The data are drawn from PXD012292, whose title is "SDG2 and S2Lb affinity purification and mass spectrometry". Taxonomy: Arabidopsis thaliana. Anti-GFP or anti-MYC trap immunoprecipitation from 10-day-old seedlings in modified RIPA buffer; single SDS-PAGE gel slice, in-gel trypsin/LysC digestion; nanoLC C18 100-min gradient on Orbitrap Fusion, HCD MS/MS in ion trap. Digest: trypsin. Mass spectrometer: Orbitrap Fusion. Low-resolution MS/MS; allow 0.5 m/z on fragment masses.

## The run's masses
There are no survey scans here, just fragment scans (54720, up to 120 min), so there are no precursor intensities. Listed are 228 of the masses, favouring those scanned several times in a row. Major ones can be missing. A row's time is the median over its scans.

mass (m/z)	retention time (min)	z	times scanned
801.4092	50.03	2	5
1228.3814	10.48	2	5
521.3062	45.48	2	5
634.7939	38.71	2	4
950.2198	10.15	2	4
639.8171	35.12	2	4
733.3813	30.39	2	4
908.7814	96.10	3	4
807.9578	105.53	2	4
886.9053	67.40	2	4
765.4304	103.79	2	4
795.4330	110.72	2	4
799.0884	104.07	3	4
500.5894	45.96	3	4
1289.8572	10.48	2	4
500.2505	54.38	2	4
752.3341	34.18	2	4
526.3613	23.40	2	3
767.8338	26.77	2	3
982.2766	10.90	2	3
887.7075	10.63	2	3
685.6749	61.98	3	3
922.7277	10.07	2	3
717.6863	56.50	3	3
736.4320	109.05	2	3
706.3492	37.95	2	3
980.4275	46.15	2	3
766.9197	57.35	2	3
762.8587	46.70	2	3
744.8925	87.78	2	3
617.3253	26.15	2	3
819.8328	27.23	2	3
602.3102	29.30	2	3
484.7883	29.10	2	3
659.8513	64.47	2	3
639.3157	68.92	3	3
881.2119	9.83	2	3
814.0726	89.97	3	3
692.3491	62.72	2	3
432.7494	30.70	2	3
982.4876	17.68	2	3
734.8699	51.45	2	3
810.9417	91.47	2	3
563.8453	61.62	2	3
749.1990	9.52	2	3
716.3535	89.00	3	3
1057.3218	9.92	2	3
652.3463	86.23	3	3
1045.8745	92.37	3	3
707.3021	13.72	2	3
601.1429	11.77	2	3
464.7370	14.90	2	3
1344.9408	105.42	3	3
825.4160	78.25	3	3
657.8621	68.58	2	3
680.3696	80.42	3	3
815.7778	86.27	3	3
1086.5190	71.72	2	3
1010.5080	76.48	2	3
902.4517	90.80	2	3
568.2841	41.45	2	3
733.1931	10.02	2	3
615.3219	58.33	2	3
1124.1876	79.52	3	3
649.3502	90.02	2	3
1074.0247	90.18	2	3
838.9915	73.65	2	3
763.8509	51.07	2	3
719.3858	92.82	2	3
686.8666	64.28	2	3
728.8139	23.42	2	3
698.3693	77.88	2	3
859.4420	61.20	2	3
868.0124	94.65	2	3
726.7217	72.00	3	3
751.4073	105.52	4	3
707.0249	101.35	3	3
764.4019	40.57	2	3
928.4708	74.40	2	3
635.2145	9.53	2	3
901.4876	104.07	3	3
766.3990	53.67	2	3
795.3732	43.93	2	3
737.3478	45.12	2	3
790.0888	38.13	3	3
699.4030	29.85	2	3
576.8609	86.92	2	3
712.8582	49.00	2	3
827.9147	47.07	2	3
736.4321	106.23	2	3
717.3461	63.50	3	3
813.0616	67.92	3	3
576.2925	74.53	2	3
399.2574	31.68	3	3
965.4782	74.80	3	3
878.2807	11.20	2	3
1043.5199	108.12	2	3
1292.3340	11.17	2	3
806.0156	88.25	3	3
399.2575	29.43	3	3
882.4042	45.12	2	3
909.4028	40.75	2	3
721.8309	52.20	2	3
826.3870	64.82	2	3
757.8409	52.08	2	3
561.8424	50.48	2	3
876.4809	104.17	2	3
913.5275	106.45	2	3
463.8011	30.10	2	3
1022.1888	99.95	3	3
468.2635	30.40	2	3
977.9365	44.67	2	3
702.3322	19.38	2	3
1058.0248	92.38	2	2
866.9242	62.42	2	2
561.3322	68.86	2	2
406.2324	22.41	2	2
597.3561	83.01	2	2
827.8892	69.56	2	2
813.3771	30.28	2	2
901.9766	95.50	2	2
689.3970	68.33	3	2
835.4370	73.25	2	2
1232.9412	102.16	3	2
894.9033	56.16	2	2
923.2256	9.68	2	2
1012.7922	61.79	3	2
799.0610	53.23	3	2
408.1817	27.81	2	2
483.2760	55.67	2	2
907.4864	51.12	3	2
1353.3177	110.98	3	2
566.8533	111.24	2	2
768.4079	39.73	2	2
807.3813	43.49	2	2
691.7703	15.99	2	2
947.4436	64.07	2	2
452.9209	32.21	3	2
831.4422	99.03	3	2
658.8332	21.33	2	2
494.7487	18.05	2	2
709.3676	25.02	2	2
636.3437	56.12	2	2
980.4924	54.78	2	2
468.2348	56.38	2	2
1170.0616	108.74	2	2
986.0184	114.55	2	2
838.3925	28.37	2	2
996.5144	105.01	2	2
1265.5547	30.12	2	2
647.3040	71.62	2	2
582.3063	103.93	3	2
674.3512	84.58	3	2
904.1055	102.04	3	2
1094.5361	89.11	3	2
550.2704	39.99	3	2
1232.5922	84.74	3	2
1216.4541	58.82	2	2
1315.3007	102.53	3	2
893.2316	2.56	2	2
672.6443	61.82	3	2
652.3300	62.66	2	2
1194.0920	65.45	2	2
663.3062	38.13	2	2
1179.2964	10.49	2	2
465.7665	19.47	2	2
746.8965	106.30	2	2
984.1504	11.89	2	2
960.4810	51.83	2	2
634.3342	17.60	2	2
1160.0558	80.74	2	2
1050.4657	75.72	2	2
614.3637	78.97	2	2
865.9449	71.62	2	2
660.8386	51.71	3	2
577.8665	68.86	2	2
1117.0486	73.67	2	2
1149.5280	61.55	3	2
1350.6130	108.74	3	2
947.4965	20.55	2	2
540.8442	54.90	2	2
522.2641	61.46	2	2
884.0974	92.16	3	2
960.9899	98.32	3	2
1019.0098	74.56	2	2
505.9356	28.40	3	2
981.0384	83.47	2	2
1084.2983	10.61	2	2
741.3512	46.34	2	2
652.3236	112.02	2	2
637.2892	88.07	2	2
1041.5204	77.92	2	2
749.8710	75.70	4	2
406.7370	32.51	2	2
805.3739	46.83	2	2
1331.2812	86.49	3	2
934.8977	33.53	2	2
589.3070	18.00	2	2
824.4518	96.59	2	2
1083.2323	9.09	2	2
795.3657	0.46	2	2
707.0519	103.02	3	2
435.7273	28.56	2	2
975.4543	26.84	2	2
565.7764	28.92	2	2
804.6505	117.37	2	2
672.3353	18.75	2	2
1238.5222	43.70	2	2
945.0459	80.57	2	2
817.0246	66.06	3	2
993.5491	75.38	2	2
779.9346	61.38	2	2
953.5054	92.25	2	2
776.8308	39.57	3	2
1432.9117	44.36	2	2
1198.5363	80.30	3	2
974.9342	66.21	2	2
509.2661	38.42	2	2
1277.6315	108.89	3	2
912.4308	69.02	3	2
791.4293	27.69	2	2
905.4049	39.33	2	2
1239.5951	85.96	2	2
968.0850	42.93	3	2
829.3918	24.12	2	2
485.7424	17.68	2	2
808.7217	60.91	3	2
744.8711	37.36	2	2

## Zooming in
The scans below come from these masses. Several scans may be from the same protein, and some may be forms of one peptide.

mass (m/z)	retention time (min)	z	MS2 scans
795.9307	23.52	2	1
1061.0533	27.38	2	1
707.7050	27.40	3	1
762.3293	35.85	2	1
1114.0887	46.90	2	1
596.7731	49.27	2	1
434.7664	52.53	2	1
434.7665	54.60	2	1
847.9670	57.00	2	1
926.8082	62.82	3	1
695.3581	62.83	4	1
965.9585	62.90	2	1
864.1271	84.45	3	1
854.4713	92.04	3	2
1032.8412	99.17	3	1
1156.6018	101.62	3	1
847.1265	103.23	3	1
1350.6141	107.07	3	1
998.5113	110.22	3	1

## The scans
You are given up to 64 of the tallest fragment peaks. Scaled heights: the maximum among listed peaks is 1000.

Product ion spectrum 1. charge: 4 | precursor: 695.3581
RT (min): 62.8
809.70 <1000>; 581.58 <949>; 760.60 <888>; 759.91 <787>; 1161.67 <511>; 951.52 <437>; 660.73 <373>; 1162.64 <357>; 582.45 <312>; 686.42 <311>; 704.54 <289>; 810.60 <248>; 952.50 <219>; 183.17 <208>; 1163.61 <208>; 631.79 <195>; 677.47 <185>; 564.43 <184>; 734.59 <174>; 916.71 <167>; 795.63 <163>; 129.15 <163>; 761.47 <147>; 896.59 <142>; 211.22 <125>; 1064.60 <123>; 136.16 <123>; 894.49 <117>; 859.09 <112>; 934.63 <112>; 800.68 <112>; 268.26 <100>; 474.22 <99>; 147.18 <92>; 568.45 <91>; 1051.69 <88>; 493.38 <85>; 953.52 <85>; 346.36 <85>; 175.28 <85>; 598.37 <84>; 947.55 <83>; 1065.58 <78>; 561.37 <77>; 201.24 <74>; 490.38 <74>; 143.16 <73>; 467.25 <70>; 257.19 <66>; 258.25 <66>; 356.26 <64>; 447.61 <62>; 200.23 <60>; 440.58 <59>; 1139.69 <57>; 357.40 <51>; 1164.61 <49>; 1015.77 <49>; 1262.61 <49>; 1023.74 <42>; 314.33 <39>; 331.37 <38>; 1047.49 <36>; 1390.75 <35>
Sequence: KESSFYGGHGIVGAQVPLGC[Carbamidomethyl]GIAFAQK, probability 99%
Peak annotations:
129.15	y1-H2O
136.16	immonium Y
147.18	y1
257.19	y2-H2O
346.36	y3
493.38	y4
561.37	b5-H2O
564.43	y5
581.58	y11 2+
631.79	b12 2+
660.73	b13 2+ or y20 3+
677.47	y6
734.59	y7
759.91	b15 2+
800.68	b16-H2O 2+
809.70	b16 2+
894.49	y8
951.52	y9
952.50	y9 M+1
1047.49	y10-NH3
1051.69	b21 2+
1064.60	y10
1065.58	y10 M+1
1161.67	y11
1162.64	y11 M+1
1262.61	b12
1390.75	b14

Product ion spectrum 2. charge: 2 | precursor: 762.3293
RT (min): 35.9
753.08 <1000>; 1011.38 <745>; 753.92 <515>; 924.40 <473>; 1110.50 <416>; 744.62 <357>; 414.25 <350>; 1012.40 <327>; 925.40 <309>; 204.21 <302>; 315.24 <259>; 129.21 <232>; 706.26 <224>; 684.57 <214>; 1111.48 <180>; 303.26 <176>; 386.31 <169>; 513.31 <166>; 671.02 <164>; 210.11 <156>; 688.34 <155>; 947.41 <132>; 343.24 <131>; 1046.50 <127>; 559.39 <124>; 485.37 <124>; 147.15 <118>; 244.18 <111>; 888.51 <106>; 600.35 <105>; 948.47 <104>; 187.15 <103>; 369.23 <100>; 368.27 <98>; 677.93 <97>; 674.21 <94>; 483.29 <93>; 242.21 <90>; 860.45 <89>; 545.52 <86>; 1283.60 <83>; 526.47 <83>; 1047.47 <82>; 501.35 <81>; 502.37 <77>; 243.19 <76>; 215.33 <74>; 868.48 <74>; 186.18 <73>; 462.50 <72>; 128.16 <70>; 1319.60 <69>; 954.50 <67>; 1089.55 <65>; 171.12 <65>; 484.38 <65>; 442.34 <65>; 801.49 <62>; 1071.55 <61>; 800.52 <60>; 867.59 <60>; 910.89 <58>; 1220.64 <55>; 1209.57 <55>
Sequence: AGADVVSPSDM[Oxidation]MDGR, probability 40%; AGADVVSPSDMM[Oxidation]DGR, probability 30%
Same sequence; the site is what is uncertain.
Peak annotations (best match):
129.21	b2
315.24	b4
386.31	a5
414.25	b5
485.37	a6
513.31	b6
600.35	b7
753.08	parent-H2O 2+
924.40	y8
925.40	y8 M+1
1011.38	y9
1012.40	y9 M+1
1046.50	b11
1047.47	b11 M+1
1110.50	y10
1111.48	y10 M+1
1209.57	y11

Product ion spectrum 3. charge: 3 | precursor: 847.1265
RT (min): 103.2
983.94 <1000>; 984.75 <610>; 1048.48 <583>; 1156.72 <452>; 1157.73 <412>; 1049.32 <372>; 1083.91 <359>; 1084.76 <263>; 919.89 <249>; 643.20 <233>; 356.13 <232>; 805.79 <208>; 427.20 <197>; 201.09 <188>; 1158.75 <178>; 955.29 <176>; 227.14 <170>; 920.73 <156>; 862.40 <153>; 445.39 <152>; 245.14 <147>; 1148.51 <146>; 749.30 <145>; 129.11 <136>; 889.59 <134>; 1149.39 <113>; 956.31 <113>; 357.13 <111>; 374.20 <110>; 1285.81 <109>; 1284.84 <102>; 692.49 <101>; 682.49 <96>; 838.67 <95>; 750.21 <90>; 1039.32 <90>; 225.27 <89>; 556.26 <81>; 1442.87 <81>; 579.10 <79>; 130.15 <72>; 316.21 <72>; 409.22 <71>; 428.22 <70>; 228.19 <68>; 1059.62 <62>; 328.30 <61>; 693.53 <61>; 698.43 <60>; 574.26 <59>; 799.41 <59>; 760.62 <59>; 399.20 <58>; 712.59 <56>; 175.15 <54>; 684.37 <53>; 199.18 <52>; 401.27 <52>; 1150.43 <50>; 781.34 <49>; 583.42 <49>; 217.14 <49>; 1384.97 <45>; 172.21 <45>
Sequence: EDEAEGADILLVKPGLPYLDIIR, probability 99%
Peak annotations:
175.15	y1
217.14	a2
227.14	b2-H2O
245.14	b2
316.21	b6 2+
356.13	b3-H2O
374.20	b3
401.27	y3
409.22	b8 2+
427.20	b4-H2O
428.22	b4-H2O M+1
445.39	y7 2+ or b4
556.26	b5-H2O
574.26	b5
643.20	y11 2+
692.49	y12 2+ or b13 2+
749.30	y13 2+
760.62	b15-H2O 2+
799.41	b8-H2O
805.79	y14 2+
862.40	y15 2+
889.59	y7
919.89	y16 2+
955.29	y17 2+
983.94	y18 2+
1039.32	y19-H2O 2+
1048.48	y19 2+
1059.62	y9
1083.91	y20 2+
1148.51	y21 2+
1156.72	y10
1157.73	y10 M+1
1284.84	y11

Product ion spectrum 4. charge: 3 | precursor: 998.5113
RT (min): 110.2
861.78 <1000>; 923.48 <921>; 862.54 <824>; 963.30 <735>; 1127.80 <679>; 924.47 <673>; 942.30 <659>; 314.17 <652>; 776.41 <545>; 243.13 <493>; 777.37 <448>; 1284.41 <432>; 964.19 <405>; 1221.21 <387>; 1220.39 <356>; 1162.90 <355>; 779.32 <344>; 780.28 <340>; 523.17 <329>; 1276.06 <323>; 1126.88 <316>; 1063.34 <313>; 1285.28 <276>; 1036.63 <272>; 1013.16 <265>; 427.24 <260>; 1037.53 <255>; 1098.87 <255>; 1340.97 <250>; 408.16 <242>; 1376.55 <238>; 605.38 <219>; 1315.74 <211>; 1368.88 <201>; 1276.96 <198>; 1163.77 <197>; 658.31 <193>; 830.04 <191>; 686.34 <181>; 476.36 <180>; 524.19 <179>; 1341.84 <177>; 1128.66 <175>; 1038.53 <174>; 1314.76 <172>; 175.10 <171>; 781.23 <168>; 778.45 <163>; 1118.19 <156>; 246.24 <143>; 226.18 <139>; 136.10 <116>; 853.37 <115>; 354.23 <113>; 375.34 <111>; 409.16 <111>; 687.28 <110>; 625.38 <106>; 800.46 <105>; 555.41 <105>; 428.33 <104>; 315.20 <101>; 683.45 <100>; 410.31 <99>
Sequence: NQALQDAGATVPTSFEALEVAIKETFDK, probability 90%
Peak annotations:
226.18	b2-NH3
243.13	b2
314.17	b3
427.24	b4
428.33	b4 M+1
476.36	y8 2+
555.41	b5
963.30	y17 2+
1063.34	y19 2+
1098.87	y20 2+
1118.19	y21-H2O 2+
1126.88	y21 2+
1162.90	y22 2+
1220.39	y23 2+
1284.41	y24 2+
1340.97	y25 2+
1376.55	y26 2+

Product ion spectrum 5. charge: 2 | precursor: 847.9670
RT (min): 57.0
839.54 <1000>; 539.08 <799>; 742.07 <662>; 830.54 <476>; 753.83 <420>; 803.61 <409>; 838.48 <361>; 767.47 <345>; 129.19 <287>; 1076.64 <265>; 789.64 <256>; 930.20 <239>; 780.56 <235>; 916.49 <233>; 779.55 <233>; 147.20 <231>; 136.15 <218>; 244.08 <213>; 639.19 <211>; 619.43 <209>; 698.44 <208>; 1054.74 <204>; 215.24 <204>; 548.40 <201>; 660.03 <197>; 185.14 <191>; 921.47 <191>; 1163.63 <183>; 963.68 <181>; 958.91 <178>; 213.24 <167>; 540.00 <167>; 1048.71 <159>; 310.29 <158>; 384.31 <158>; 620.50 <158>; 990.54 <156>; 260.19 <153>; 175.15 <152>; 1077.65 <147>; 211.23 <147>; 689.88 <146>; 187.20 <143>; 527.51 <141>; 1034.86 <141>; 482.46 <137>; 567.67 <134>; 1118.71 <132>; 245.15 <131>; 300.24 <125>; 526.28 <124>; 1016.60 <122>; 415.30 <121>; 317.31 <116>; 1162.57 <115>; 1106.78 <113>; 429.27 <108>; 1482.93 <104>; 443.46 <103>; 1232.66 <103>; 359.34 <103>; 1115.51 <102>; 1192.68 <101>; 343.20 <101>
Sequence: IVSLDNHIALAC[Carbamidomethyl]AGLK, probability 99%
Peak annotations:
129.19	y1-H2O
147.20	y1
185.14	a2
213.24	b2
260.19	y2
300.24	b3
317.31	y3
527.51	y10 2+
539.08	b10 2+
548.40	y5
619.43	y6
698.44	y13 2+
742.07	y14 2+
779.55	b7
803.61	y8
838.48	parent-H2O 2+
916.49	y9
963.68	b9
1076.64	b10
1077.65	b10 M+1
1482.93	y14

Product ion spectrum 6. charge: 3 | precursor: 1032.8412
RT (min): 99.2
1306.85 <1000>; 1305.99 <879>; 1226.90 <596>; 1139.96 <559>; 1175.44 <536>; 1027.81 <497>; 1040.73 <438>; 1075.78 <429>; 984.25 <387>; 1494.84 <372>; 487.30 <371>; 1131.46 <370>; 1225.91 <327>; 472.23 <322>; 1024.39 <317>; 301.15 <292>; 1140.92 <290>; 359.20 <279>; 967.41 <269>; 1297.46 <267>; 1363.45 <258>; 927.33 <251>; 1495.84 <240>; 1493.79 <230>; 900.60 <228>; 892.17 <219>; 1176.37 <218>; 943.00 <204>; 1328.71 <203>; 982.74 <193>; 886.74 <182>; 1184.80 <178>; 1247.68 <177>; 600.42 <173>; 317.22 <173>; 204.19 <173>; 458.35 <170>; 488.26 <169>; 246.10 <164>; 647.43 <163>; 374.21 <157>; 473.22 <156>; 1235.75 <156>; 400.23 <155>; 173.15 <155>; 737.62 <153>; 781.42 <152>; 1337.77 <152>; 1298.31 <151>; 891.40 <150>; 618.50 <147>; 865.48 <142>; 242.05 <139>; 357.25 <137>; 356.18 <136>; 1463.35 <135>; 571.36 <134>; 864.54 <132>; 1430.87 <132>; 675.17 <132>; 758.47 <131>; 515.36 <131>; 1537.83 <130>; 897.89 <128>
Sequence: ATSNIC[Carbamidomethyl]TAQALLANMTAMYAVYHGPEGLK, probability 98%
Peak annotations:
173.15	b2
317.22	y3
356.18	b4-H2O
357.25	b4-NH3
374.21	b4
487.30	b5
600.42	y6
618.50	y17 3+
647.43	b6
737.62	y7
891.40	y16 2+
900.60	y8
927.33	y17 2+
1075.78	y20 2+
1131.46	b11
1139.96	y21 2+
1175.44	y22 2+
1225.91	y23 2+
1305.99	y24 2+

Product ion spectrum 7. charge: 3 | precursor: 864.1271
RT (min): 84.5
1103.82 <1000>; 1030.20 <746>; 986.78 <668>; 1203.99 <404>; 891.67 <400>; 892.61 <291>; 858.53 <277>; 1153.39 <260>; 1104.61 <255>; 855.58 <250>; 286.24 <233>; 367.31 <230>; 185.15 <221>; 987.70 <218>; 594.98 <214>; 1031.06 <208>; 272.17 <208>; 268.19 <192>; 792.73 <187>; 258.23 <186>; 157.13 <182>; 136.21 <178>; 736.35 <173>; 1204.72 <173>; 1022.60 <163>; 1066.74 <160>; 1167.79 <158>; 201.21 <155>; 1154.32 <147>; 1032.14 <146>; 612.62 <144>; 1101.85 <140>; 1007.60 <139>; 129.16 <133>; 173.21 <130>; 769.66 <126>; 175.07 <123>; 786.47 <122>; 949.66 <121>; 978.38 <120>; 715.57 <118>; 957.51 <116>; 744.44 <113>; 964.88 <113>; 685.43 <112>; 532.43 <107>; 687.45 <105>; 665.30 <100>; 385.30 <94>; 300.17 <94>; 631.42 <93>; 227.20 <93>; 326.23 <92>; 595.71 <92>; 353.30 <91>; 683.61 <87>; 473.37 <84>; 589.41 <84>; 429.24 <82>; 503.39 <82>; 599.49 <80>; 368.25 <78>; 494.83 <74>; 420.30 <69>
Sequence: AITVFSPDGHLFQVEYALEAVRK, probability 99%
Peak annotations:
129.16	y1-H2O
136.21	immonium Y
157.13	a2
185.15	b2
258.23	a3
268.19	b3-H2O
286.24	b3
367.31	b4-H2O
368.25	b4-H2O M+1
385.30	b4 or y3-NH3
473.37	y4
532.43	b5
589.41	y10 2+
715.57	y6
736.35	y19 3+
786.47	y7
949.66	y8
986.78	y17 2+
1030.20	y18 2+
1103.82	y19 2+
1153.39	y20 2+
1203.99	y21 2+

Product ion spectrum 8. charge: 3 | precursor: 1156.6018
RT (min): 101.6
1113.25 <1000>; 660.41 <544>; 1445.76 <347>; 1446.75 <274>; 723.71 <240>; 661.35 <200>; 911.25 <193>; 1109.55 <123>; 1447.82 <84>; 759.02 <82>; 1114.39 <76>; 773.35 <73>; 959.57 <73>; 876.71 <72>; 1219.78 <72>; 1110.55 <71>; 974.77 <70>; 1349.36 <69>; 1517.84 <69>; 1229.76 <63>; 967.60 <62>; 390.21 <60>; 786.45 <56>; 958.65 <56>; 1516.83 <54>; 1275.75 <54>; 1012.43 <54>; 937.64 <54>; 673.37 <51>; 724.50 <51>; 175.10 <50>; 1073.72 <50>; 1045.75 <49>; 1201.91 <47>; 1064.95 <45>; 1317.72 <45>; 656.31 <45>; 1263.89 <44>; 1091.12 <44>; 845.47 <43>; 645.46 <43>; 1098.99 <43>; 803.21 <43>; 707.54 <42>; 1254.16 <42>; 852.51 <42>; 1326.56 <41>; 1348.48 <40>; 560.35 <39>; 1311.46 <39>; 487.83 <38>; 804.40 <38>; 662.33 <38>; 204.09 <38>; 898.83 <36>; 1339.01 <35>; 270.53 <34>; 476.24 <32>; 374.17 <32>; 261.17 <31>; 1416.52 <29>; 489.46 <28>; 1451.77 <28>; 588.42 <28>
Sequence: LFEVFASGKPVQFTAESLAPEFNNAIPSSLTR, probability 99%
Peak annotations:
175.10	y1
261.17	b2
390.21	b3
476.24	y4
588.42	b11 2+
660.41	y6
661.35	y6 M+1
707.54	b6
723.71	y13 2+
759.02	y14 2+
876.71	b16 2+
911.25	b17-H2O 2+
958.65	y9
1113.25	y31-H2O 3+
1219.78	y11
1275.75	a12
1445.76	y13
1446.75	y13 M+1
1516.83	y14

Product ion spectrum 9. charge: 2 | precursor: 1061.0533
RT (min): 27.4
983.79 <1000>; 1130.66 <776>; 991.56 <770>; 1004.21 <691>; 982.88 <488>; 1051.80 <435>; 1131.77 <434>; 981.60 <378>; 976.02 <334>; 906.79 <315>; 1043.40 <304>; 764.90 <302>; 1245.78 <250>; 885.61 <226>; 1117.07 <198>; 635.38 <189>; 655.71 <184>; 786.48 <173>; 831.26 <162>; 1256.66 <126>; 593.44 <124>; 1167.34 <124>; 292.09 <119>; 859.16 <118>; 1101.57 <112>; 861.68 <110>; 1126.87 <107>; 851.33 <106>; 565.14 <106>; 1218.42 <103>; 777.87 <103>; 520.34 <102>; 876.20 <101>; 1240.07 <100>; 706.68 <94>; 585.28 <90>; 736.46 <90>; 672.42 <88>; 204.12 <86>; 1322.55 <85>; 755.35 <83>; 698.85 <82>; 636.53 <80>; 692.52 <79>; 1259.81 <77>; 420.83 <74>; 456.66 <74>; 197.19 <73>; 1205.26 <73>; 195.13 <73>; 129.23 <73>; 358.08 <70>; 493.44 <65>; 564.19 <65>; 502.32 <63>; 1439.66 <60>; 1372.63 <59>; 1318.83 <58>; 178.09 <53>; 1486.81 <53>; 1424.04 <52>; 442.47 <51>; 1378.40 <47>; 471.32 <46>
Sequence: KYIDDLKDPGPTGKPYSAR, probability 90%
Peak annotations:
292.09	b2
502.32	b4-H2O
520.34	b4
593.44	y5
635.38	b5
636.53	b5 M+1
672.42	b12 2+
764.90	b14 2+
859.16	y16 2+
991.56	b8
1051.80	parent-H2O 2+
1130.66	y11
1131.77	y11 M+1
1245.78	y12
1486.81	y14

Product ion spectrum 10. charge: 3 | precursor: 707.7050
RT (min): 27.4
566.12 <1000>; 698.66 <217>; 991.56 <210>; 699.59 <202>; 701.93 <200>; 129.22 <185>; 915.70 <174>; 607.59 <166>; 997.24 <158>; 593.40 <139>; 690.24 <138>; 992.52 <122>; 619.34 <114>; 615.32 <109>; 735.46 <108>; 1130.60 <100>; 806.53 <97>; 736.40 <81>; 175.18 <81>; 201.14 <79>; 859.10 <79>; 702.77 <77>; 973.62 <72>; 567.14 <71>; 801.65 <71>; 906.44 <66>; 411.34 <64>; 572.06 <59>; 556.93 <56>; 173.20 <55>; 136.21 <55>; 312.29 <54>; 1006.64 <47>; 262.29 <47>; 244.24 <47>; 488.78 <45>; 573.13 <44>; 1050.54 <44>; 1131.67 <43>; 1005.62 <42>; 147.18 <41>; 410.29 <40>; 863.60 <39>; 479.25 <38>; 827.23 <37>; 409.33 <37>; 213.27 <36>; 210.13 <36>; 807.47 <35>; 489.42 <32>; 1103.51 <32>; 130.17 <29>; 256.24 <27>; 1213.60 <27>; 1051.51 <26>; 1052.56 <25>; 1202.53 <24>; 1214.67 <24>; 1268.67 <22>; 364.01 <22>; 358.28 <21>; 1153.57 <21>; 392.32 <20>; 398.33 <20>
Same neutral mass as scan 9, at another charge and at about the same time. Recurring here: that scan's b8, y5, y11 and y16 2+.
Sequence: KYIDDLKDPGPTGKPYSAR, probability 90%
Peak annotations:
136.21	immonium Y
175.18	y1
479.25	y4-NH3
488.78	y9 2+
566.12	y11 2+
593.40	y5
701.93	parent-H2O 3+
801.65	y15 2+
859.10	y16 2+
915.70	y17 2+
973.62	b8-H2O
991.56	b8
992.52	b8 M+1
997.24	y18 2+
1130.60	y11
1131.67	y11 M+1

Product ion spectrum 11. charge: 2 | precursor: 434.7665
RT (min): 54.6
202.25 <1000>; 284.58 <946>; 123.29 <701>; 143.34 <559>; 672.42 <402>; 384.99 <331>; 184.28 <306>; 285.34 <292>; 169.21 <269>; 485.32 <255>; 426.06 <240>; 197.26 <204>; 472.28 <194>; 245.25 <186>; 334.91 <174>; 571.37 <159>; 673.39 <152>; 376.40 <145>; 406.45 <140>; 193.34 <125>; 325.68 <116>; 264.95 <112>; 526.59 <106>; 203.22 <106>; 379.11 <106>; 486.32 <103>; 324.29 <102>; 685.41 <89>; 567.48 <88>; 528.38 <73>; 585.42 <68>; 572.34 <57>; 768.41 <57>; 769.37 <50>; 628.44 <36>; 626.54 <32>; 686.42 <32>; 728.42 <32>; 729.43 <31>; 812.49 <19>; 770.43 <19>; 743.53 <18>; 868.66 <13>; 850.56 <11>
Sequence: GLLVTTHK, probability 95%
Peak annotations:
143.34	a2
284.58	b3 or y2
406.45	y7 2+
426.06	parent-H2O 2+
567.48	b6-H2O or y5-H2O

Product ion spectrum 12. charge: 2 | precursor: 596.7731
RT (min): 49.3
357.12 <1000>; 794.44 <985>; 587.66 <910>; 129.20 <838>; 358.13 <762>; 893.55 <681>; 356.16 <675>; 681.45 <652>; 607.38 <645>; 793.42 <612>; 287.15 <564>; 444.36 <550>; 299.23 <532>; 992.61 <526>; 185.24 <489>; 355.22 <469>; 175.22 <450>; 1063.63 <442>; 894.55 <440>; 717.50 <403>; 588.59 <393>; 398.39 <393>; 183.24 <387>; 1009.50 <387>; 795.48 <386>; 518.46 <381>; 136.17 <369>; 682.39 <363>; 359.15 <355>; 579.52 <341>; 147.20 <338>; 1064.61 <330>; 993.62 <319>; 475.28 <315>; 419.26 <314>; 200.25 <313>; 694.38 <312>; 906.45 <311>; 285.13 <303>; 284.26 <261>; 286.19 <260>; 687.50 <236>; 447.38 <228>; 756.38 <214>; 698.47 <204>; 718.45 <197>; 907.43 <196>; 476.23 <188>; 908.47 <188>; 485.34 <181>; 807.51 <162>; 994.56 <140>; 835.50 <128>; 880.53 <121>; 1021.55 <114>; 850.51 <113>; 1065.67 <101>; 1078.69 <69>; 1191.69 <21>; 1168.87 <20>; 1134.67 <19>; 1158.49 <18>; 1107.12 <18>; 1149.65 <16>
Sequence: not identified

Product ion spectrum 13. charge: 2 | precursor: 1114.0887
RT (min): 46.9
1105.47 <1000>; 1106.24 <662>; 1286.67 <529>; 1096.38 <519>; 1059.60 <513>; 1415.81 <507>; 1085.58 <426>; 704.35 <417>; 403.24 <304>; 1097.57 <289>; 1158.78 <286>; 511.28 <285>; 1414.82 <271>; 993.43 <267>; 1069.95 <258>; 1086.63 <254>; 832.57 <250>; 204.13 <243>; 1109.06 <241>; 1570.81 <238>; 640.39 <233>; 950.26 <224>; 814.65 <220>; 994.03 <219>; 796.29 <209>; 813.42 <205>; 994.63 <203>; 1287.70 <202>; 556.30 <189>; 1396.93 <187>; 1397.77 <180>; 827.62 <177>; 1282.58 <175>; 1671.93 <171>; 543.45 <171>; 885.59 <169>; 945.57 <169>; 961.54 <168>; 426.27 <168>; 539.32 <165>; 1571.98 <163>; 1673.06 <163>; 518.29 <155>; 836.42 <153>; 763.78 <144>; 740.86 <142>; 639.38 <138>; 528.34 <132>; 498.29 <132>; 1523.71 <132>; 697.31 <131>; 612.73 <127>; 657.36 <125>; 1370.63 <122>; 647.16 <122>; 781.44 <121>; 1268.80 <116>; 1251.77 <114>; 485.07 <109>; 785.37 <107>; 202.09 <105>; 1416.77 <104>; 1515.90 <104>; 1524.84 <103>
Sequence: AGISNLTGVQGAVNIQGEDQKK, probability 99%
Peak annotations:
403.24	y3
426.27	b5-NH3
518.29	y4
528.34	a6
539.32	b6-NH3
556.30	b6
639.38	b7-H2O
640.39	b7-NH3
647.16	y5
657.36	b7
697.31	b8-NH3
704.35	y6
785.37	a9
796.29	b9-NH3
813.42	b9
832.57	y7
836.42	y16 2+
945.57	y8
950.26	y18 2+
1059.60	y9
1105.47	parent-H2O 2+
1158.78	y10
1268.80	y12-H2O
1282.58	b14
1286.67	y12
1287.70	y12 M+1
1414.82	y13
1523.71	b16
1524.84	b16 M+1
1570.81	y15
1571.98	y15 M+1
1671.93	y16
1673.06	y16 M+1

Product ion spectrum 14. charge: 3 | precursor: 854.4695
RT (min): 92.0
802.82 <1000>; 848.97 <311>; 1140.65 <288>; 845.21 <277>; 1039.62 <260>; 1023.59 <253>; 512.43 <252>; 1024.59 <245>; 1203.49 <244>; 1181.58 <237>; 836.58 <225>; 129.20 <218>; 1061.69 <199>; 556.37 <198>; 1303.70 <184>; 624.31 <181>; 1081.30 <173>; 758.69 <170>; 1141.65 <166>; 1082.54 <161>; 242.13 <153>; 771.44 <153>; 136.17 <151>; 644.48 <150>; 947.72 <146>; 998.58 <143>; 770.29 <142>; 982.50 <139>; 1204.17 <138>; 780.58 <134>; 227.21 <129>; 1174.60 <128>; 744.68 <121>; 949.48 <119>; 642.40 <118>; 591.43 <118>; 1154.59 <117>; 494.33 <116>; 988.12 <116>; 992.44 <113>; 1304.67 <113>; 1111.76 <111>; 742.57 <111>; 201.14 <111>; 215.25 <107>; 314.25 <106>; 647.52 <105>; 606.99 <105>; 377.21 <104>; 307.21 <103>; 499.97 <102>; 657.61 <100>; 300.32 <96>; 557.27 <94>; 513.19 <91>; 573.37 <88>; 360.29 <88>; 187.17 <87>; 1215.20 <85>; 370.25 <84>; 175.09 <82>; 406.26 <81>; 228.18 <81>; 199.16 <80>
Sequence: GVPEGNIIFLNLISAPQGVHVVC[Carbamidomethyl]K, probability 90%
Peak annotations:
129.20	a2 or y1-H2O
307.21	y2
406.26	y3
512.43	y9 2+
591.43	y11 2+
624.31	y5-H2O
642.40	y5
770.29	y21 3+ or b15 2+
802.82	y22 3+
1023.59	y9
1061.69	y19 2+
1154.59	b11 or y21 2+
1181.58	y11
1203.49	y22 2+

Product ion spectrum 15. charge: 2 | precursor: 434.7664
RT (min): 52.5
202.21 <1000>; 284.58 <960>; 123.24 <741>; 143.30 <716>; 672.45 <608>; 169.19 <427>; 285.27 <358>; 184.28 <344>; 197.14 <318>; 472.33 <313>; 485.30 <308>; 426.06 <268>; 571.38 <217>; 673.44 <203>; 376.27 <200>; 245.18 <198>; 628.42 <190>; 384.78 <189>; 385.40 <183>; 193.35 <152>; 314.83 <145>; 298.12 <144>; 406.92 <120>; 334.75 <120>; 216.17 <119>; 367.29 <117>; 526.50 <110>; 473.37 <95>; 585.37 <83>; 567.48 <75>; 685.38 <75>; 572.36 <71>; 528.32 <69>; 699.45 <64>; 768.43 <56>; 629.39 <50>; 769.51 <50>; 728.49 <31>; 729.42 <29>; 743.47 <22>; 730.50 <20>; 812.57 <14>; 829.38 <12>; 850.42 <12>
Sequence: GLLVTTHK, probability 40%
Peak annotations:
143.30	a2
284.58	y2 or b3
367.29	y3-H2O
385.40	y3
426.06	parent-H2O 2+
585.37	y5 or b6

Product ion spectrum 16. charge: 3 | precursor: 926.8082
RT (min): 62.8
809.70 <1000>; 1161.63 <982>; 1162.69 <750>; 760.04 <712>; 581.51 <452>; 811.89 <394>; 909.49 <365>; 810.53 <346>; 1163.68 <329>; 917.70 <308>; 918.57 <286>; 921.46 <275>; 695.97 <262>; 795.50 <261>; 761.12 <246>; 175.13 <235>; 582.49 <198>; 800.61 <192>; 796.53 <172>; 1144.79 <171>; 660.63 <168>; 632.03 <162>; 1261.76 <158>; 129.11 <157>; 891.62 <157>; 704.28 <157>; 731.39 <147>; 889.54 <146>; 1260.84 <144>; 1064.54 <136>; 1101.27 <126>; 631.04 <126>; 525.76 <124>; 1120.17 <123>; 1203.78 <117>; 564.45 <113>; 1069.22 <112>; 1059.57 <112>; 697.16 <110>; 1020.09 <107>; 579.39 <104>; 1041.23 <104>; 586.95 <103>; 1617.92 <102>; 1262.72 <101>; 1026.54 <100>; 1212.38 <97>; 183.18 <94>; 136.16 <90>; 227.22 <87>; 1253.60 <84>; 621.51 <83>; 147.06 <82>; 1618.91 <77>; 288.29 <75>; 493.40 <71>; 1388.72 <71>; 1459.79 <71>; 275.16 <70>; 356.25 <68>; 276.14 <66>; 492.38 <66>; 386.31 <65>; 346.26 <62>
Same neutral mass as scan 1, at another charge and at about the same time. Shared peaks include that scan's b16 2+, y1, y3, y4, y5, y10, y11 and y11 2+.
Sequence: KESSFYGGHGIVGAQVPLGC[Carbamidomethyl]GIAFAQK, probability 99%
Peak annotations:
129.11	y1-H2O
136.16	immonium Y
147.06	y1
275.16	y2
346.26	y3
493.40	y4
525.76	b10 2+
564.45	y5
579.39	b5
581.51	y11 2+
631.04	y12 2+
632.03	b12 2+
660.63	b13 2+
695.97	b14 2+
760.04	b15 2+
800.61	b16-H2O 2+
809.70	b16 2+
811.89	b24 3+
1064.54	y10
1161.63	y11
1162.69	y11 M+1
1260.84	y12
1388.72	y13
1459.79	y14
1617.92	b16
1618.91	b16 M+1

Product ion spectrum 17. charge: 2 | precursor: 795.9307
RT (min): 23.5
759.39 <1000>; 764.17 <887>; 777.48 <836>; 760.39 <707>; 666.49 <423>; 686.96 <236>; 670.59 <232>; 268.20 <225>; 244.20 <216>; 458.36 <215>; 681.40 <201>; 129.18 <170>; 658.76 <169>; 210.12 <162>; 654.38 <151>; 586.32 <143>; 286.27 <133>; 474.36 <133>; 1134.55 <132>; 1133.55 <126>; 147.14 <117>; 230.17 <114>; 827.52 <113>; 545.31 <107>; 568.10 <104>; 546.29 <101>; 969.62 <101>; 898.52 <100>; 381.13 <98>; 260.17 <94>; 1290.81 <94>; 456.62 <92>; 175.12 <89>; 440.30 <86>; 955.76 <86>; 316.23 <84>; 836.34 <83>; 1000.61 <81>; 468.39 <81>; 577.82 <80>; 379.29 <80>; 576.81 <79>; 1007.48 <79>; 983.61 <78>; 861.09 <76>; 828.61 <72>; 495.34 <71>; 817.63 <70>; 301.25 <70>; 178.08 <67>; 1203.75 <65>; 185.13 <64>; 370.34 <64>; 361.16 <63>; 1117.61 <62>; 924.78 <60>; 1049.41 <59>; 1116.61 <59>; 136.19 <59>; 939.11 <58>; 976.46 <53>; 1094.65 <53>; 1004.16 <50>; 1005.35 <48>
Sequence: SAAASSM[Oxidation]AALKQPTIK, probability 99%
Peak annotations:
129.18	y1-H2O
147.14	y1
230.17	b3
260.17	y2
301.25	b4
361.16	y3
440.30	y4-H2O
458.36	y4
586.32	y5
666.49	b14 2+
681.40	y13 2+
764.17	b9
827.52	y7
828.61	y7 M+1
898.52	y8
969.62	y9
1133.55	b12
1203.75	y11
1290.81	y12

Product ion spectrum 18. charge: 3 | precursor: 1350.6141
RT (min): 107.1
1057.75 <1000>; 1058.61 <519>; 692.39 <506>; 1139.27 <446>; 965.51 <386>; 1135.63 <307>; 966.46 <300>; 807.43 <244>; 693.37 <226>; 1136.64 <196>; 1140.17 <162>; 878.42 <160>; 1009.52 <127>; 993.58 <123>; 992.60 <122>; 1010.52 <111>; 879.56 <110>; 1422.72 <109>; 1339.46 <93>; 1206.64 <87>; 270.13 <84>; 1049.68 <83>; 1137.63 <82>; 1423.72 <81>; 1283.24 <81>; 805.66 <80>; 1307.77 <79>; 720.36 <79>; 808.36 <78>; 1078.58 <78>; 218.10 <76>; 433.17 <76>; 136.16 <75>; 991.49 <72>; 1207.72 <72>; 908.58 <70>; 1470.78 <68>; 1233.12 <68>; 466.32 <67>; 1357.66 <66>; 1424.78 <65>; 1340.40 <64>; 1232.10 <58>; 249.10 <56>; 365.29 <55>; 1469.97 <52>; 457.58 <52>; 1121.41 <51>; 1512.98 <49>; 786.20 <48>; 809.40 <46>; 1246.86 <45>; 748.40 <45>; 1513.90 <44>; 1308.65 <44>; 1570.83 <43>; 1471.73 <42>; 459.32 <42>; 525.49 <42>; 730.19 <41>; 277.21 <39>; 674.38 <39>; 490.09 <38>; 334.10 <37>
Sequence: no peptide assigned

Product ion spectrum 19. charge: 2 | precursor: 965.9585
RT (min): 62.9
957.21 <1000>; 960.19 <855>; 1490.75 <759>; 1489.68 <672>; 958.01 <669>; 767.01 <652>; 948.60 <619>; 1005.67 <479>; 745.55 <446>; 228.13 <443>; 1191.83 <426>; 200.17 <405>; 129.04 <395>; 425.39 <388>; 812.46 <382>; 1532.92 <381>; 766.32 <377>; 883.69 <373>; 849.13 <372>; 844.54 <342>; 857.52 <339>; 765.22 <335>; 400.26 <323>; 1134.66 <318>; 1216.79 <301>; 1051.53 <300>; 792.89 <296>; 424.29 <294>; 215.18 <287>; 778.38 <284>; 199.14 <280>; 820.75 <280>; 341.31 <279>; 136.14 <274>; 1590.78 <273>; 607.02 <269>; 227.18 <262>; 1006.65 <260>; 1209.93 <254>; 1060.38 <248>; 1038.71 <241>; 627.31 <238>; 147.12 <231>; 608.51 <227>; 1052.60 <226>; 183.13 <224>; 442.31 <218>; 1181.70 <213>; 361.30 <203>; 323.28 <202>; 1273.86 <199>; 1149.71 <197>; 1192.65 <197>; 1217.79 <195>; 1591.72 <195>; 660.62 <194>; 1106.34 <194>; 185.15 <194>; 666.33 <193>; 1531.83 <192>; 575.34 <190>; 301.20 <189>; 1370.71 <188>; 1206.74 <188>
Sequence: QVITPTGC[Carbamidomethyl]VYSGVDFC[Carbamidomethyl]K, probability 90%
Peak annotations:
129.04	y1-H2O
136.14	immonium Y
147.12	y1
200.17	a2
228.13	b2
323.28	b3-H2O
341.31	b3
424.29	b4-H2O
425.39	b4-NH3
442.31	b4
745.55	y13 2+
812.46	y7
857.52	b8
957.21	parent-H2O 2+
1206.74	b11
1489.68	y13
1490.75	y13 M+1
1590.78	y14
1591.72	y14 M+1

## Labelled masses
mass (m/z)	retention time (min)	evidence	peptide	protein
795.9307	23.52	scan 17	SAAASSM[Oxidation]AALKQPTIK	ACLB-1 (or a close relative)
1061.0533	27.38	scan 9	KYIDDLKDPGPTGKPYSAR	CFBP1
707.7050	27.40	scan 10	KYIDDLKDPGPTGKPYSAR	CFBP1
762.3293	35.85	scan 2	AGADVVSPSDM[Oxidation]MDGR (only a guess)	HEMB1, if the peptide is right
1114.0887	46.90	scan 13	AGISNLTGVQGAVNIQGEDQKK	CFBP1
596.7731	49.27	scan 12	unknown	-
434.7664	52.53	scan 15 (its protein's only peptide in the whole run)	GLLVTTHK (only a guess)	Uncharacterized protein (A0A654G7F1), if the peptide is right (rests on one peptide)
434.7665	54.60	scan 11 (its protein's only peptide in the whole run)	GLLVTTHK	Uncharacterized protein (A0A654G7F1) (rests on one peptide)
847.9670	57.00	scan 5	IVSLDNHIALAC[Carbamidomethyl]AGLK	PAD1 (or a close relative)
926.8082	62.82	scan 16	KESSFYGGHGIVGAQVPLGC[Carbamidomethyl]GIAFAQK	E1 ALPHA
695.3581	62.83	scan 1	KESSFYGGHGIVGAQVPLGC[Carbamidomethyl]GIAFAQK	E1 ALPHA
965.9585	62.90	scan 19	QVITPTGC[Carbamidomethyl]VYSGVDFC[Carbamidomethyl]K	UKL4
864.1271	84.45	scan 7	AITVFSPDGHLFQVEYALEAVRK	PAD1 (or a close relative)
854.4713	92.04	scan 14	GVPEGNIIFLNLISAPQGVHVVC[Carbamidomethyl]K	UKL4
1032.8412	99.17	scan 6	ATSNIC[Carbamidomethyl]TAQALLANMTAMYAVYHGPEGLK	GLDP2
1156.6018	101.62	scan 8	LFEVFASGKPVQFTAESLAPEFNNAIPSSLTR	GLDP2
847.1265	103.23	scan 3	EDEAEGADILLVKPGLPYLDIIR	HEMB1
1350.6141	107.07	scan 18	unknown	-
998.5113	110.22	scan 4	NQALQDAGATVPTSFEALEVAIKETFDK	ACLB-1

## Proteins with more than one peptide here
- Scans 4 and 17: 2 peptides of ATP-citrate synthase beta chain protein 1 (ACLB-1, Q9C522). These scans cover residues 90-105 and 289-316 of its 608 residues. 1 of the peptides could also come from a close relative.
- Scans 5 and 7: 2 peptides of Proteasome subunit alpha type-7-A (PAD1, P30186). These scans cover residues 7-29 and 63-78 of its 250 residues. Each could also come from a close relative.
- Scans 6 and 8: 2 peptides of Glycine dehydrogenase (decarboxylating) 2, mitochondrial (GLDP2, O80988). These scans cover residues 403-431 and 510-541 of its 1044 residues.
- Scans 9, 10 and 13: 2 peptides of Fructose-1,6-bisphosphatase 1, chloroplastic (CFBP1, P25851). These scans cover residues 121-142 and 310-328 of its 417 residues.
- Scans 14 and 19: 2 peptides of Uridine kinase-like protein 4 (UKL4, O65583). These scans cover residues 311-327 and 407-430 of its 469 residues.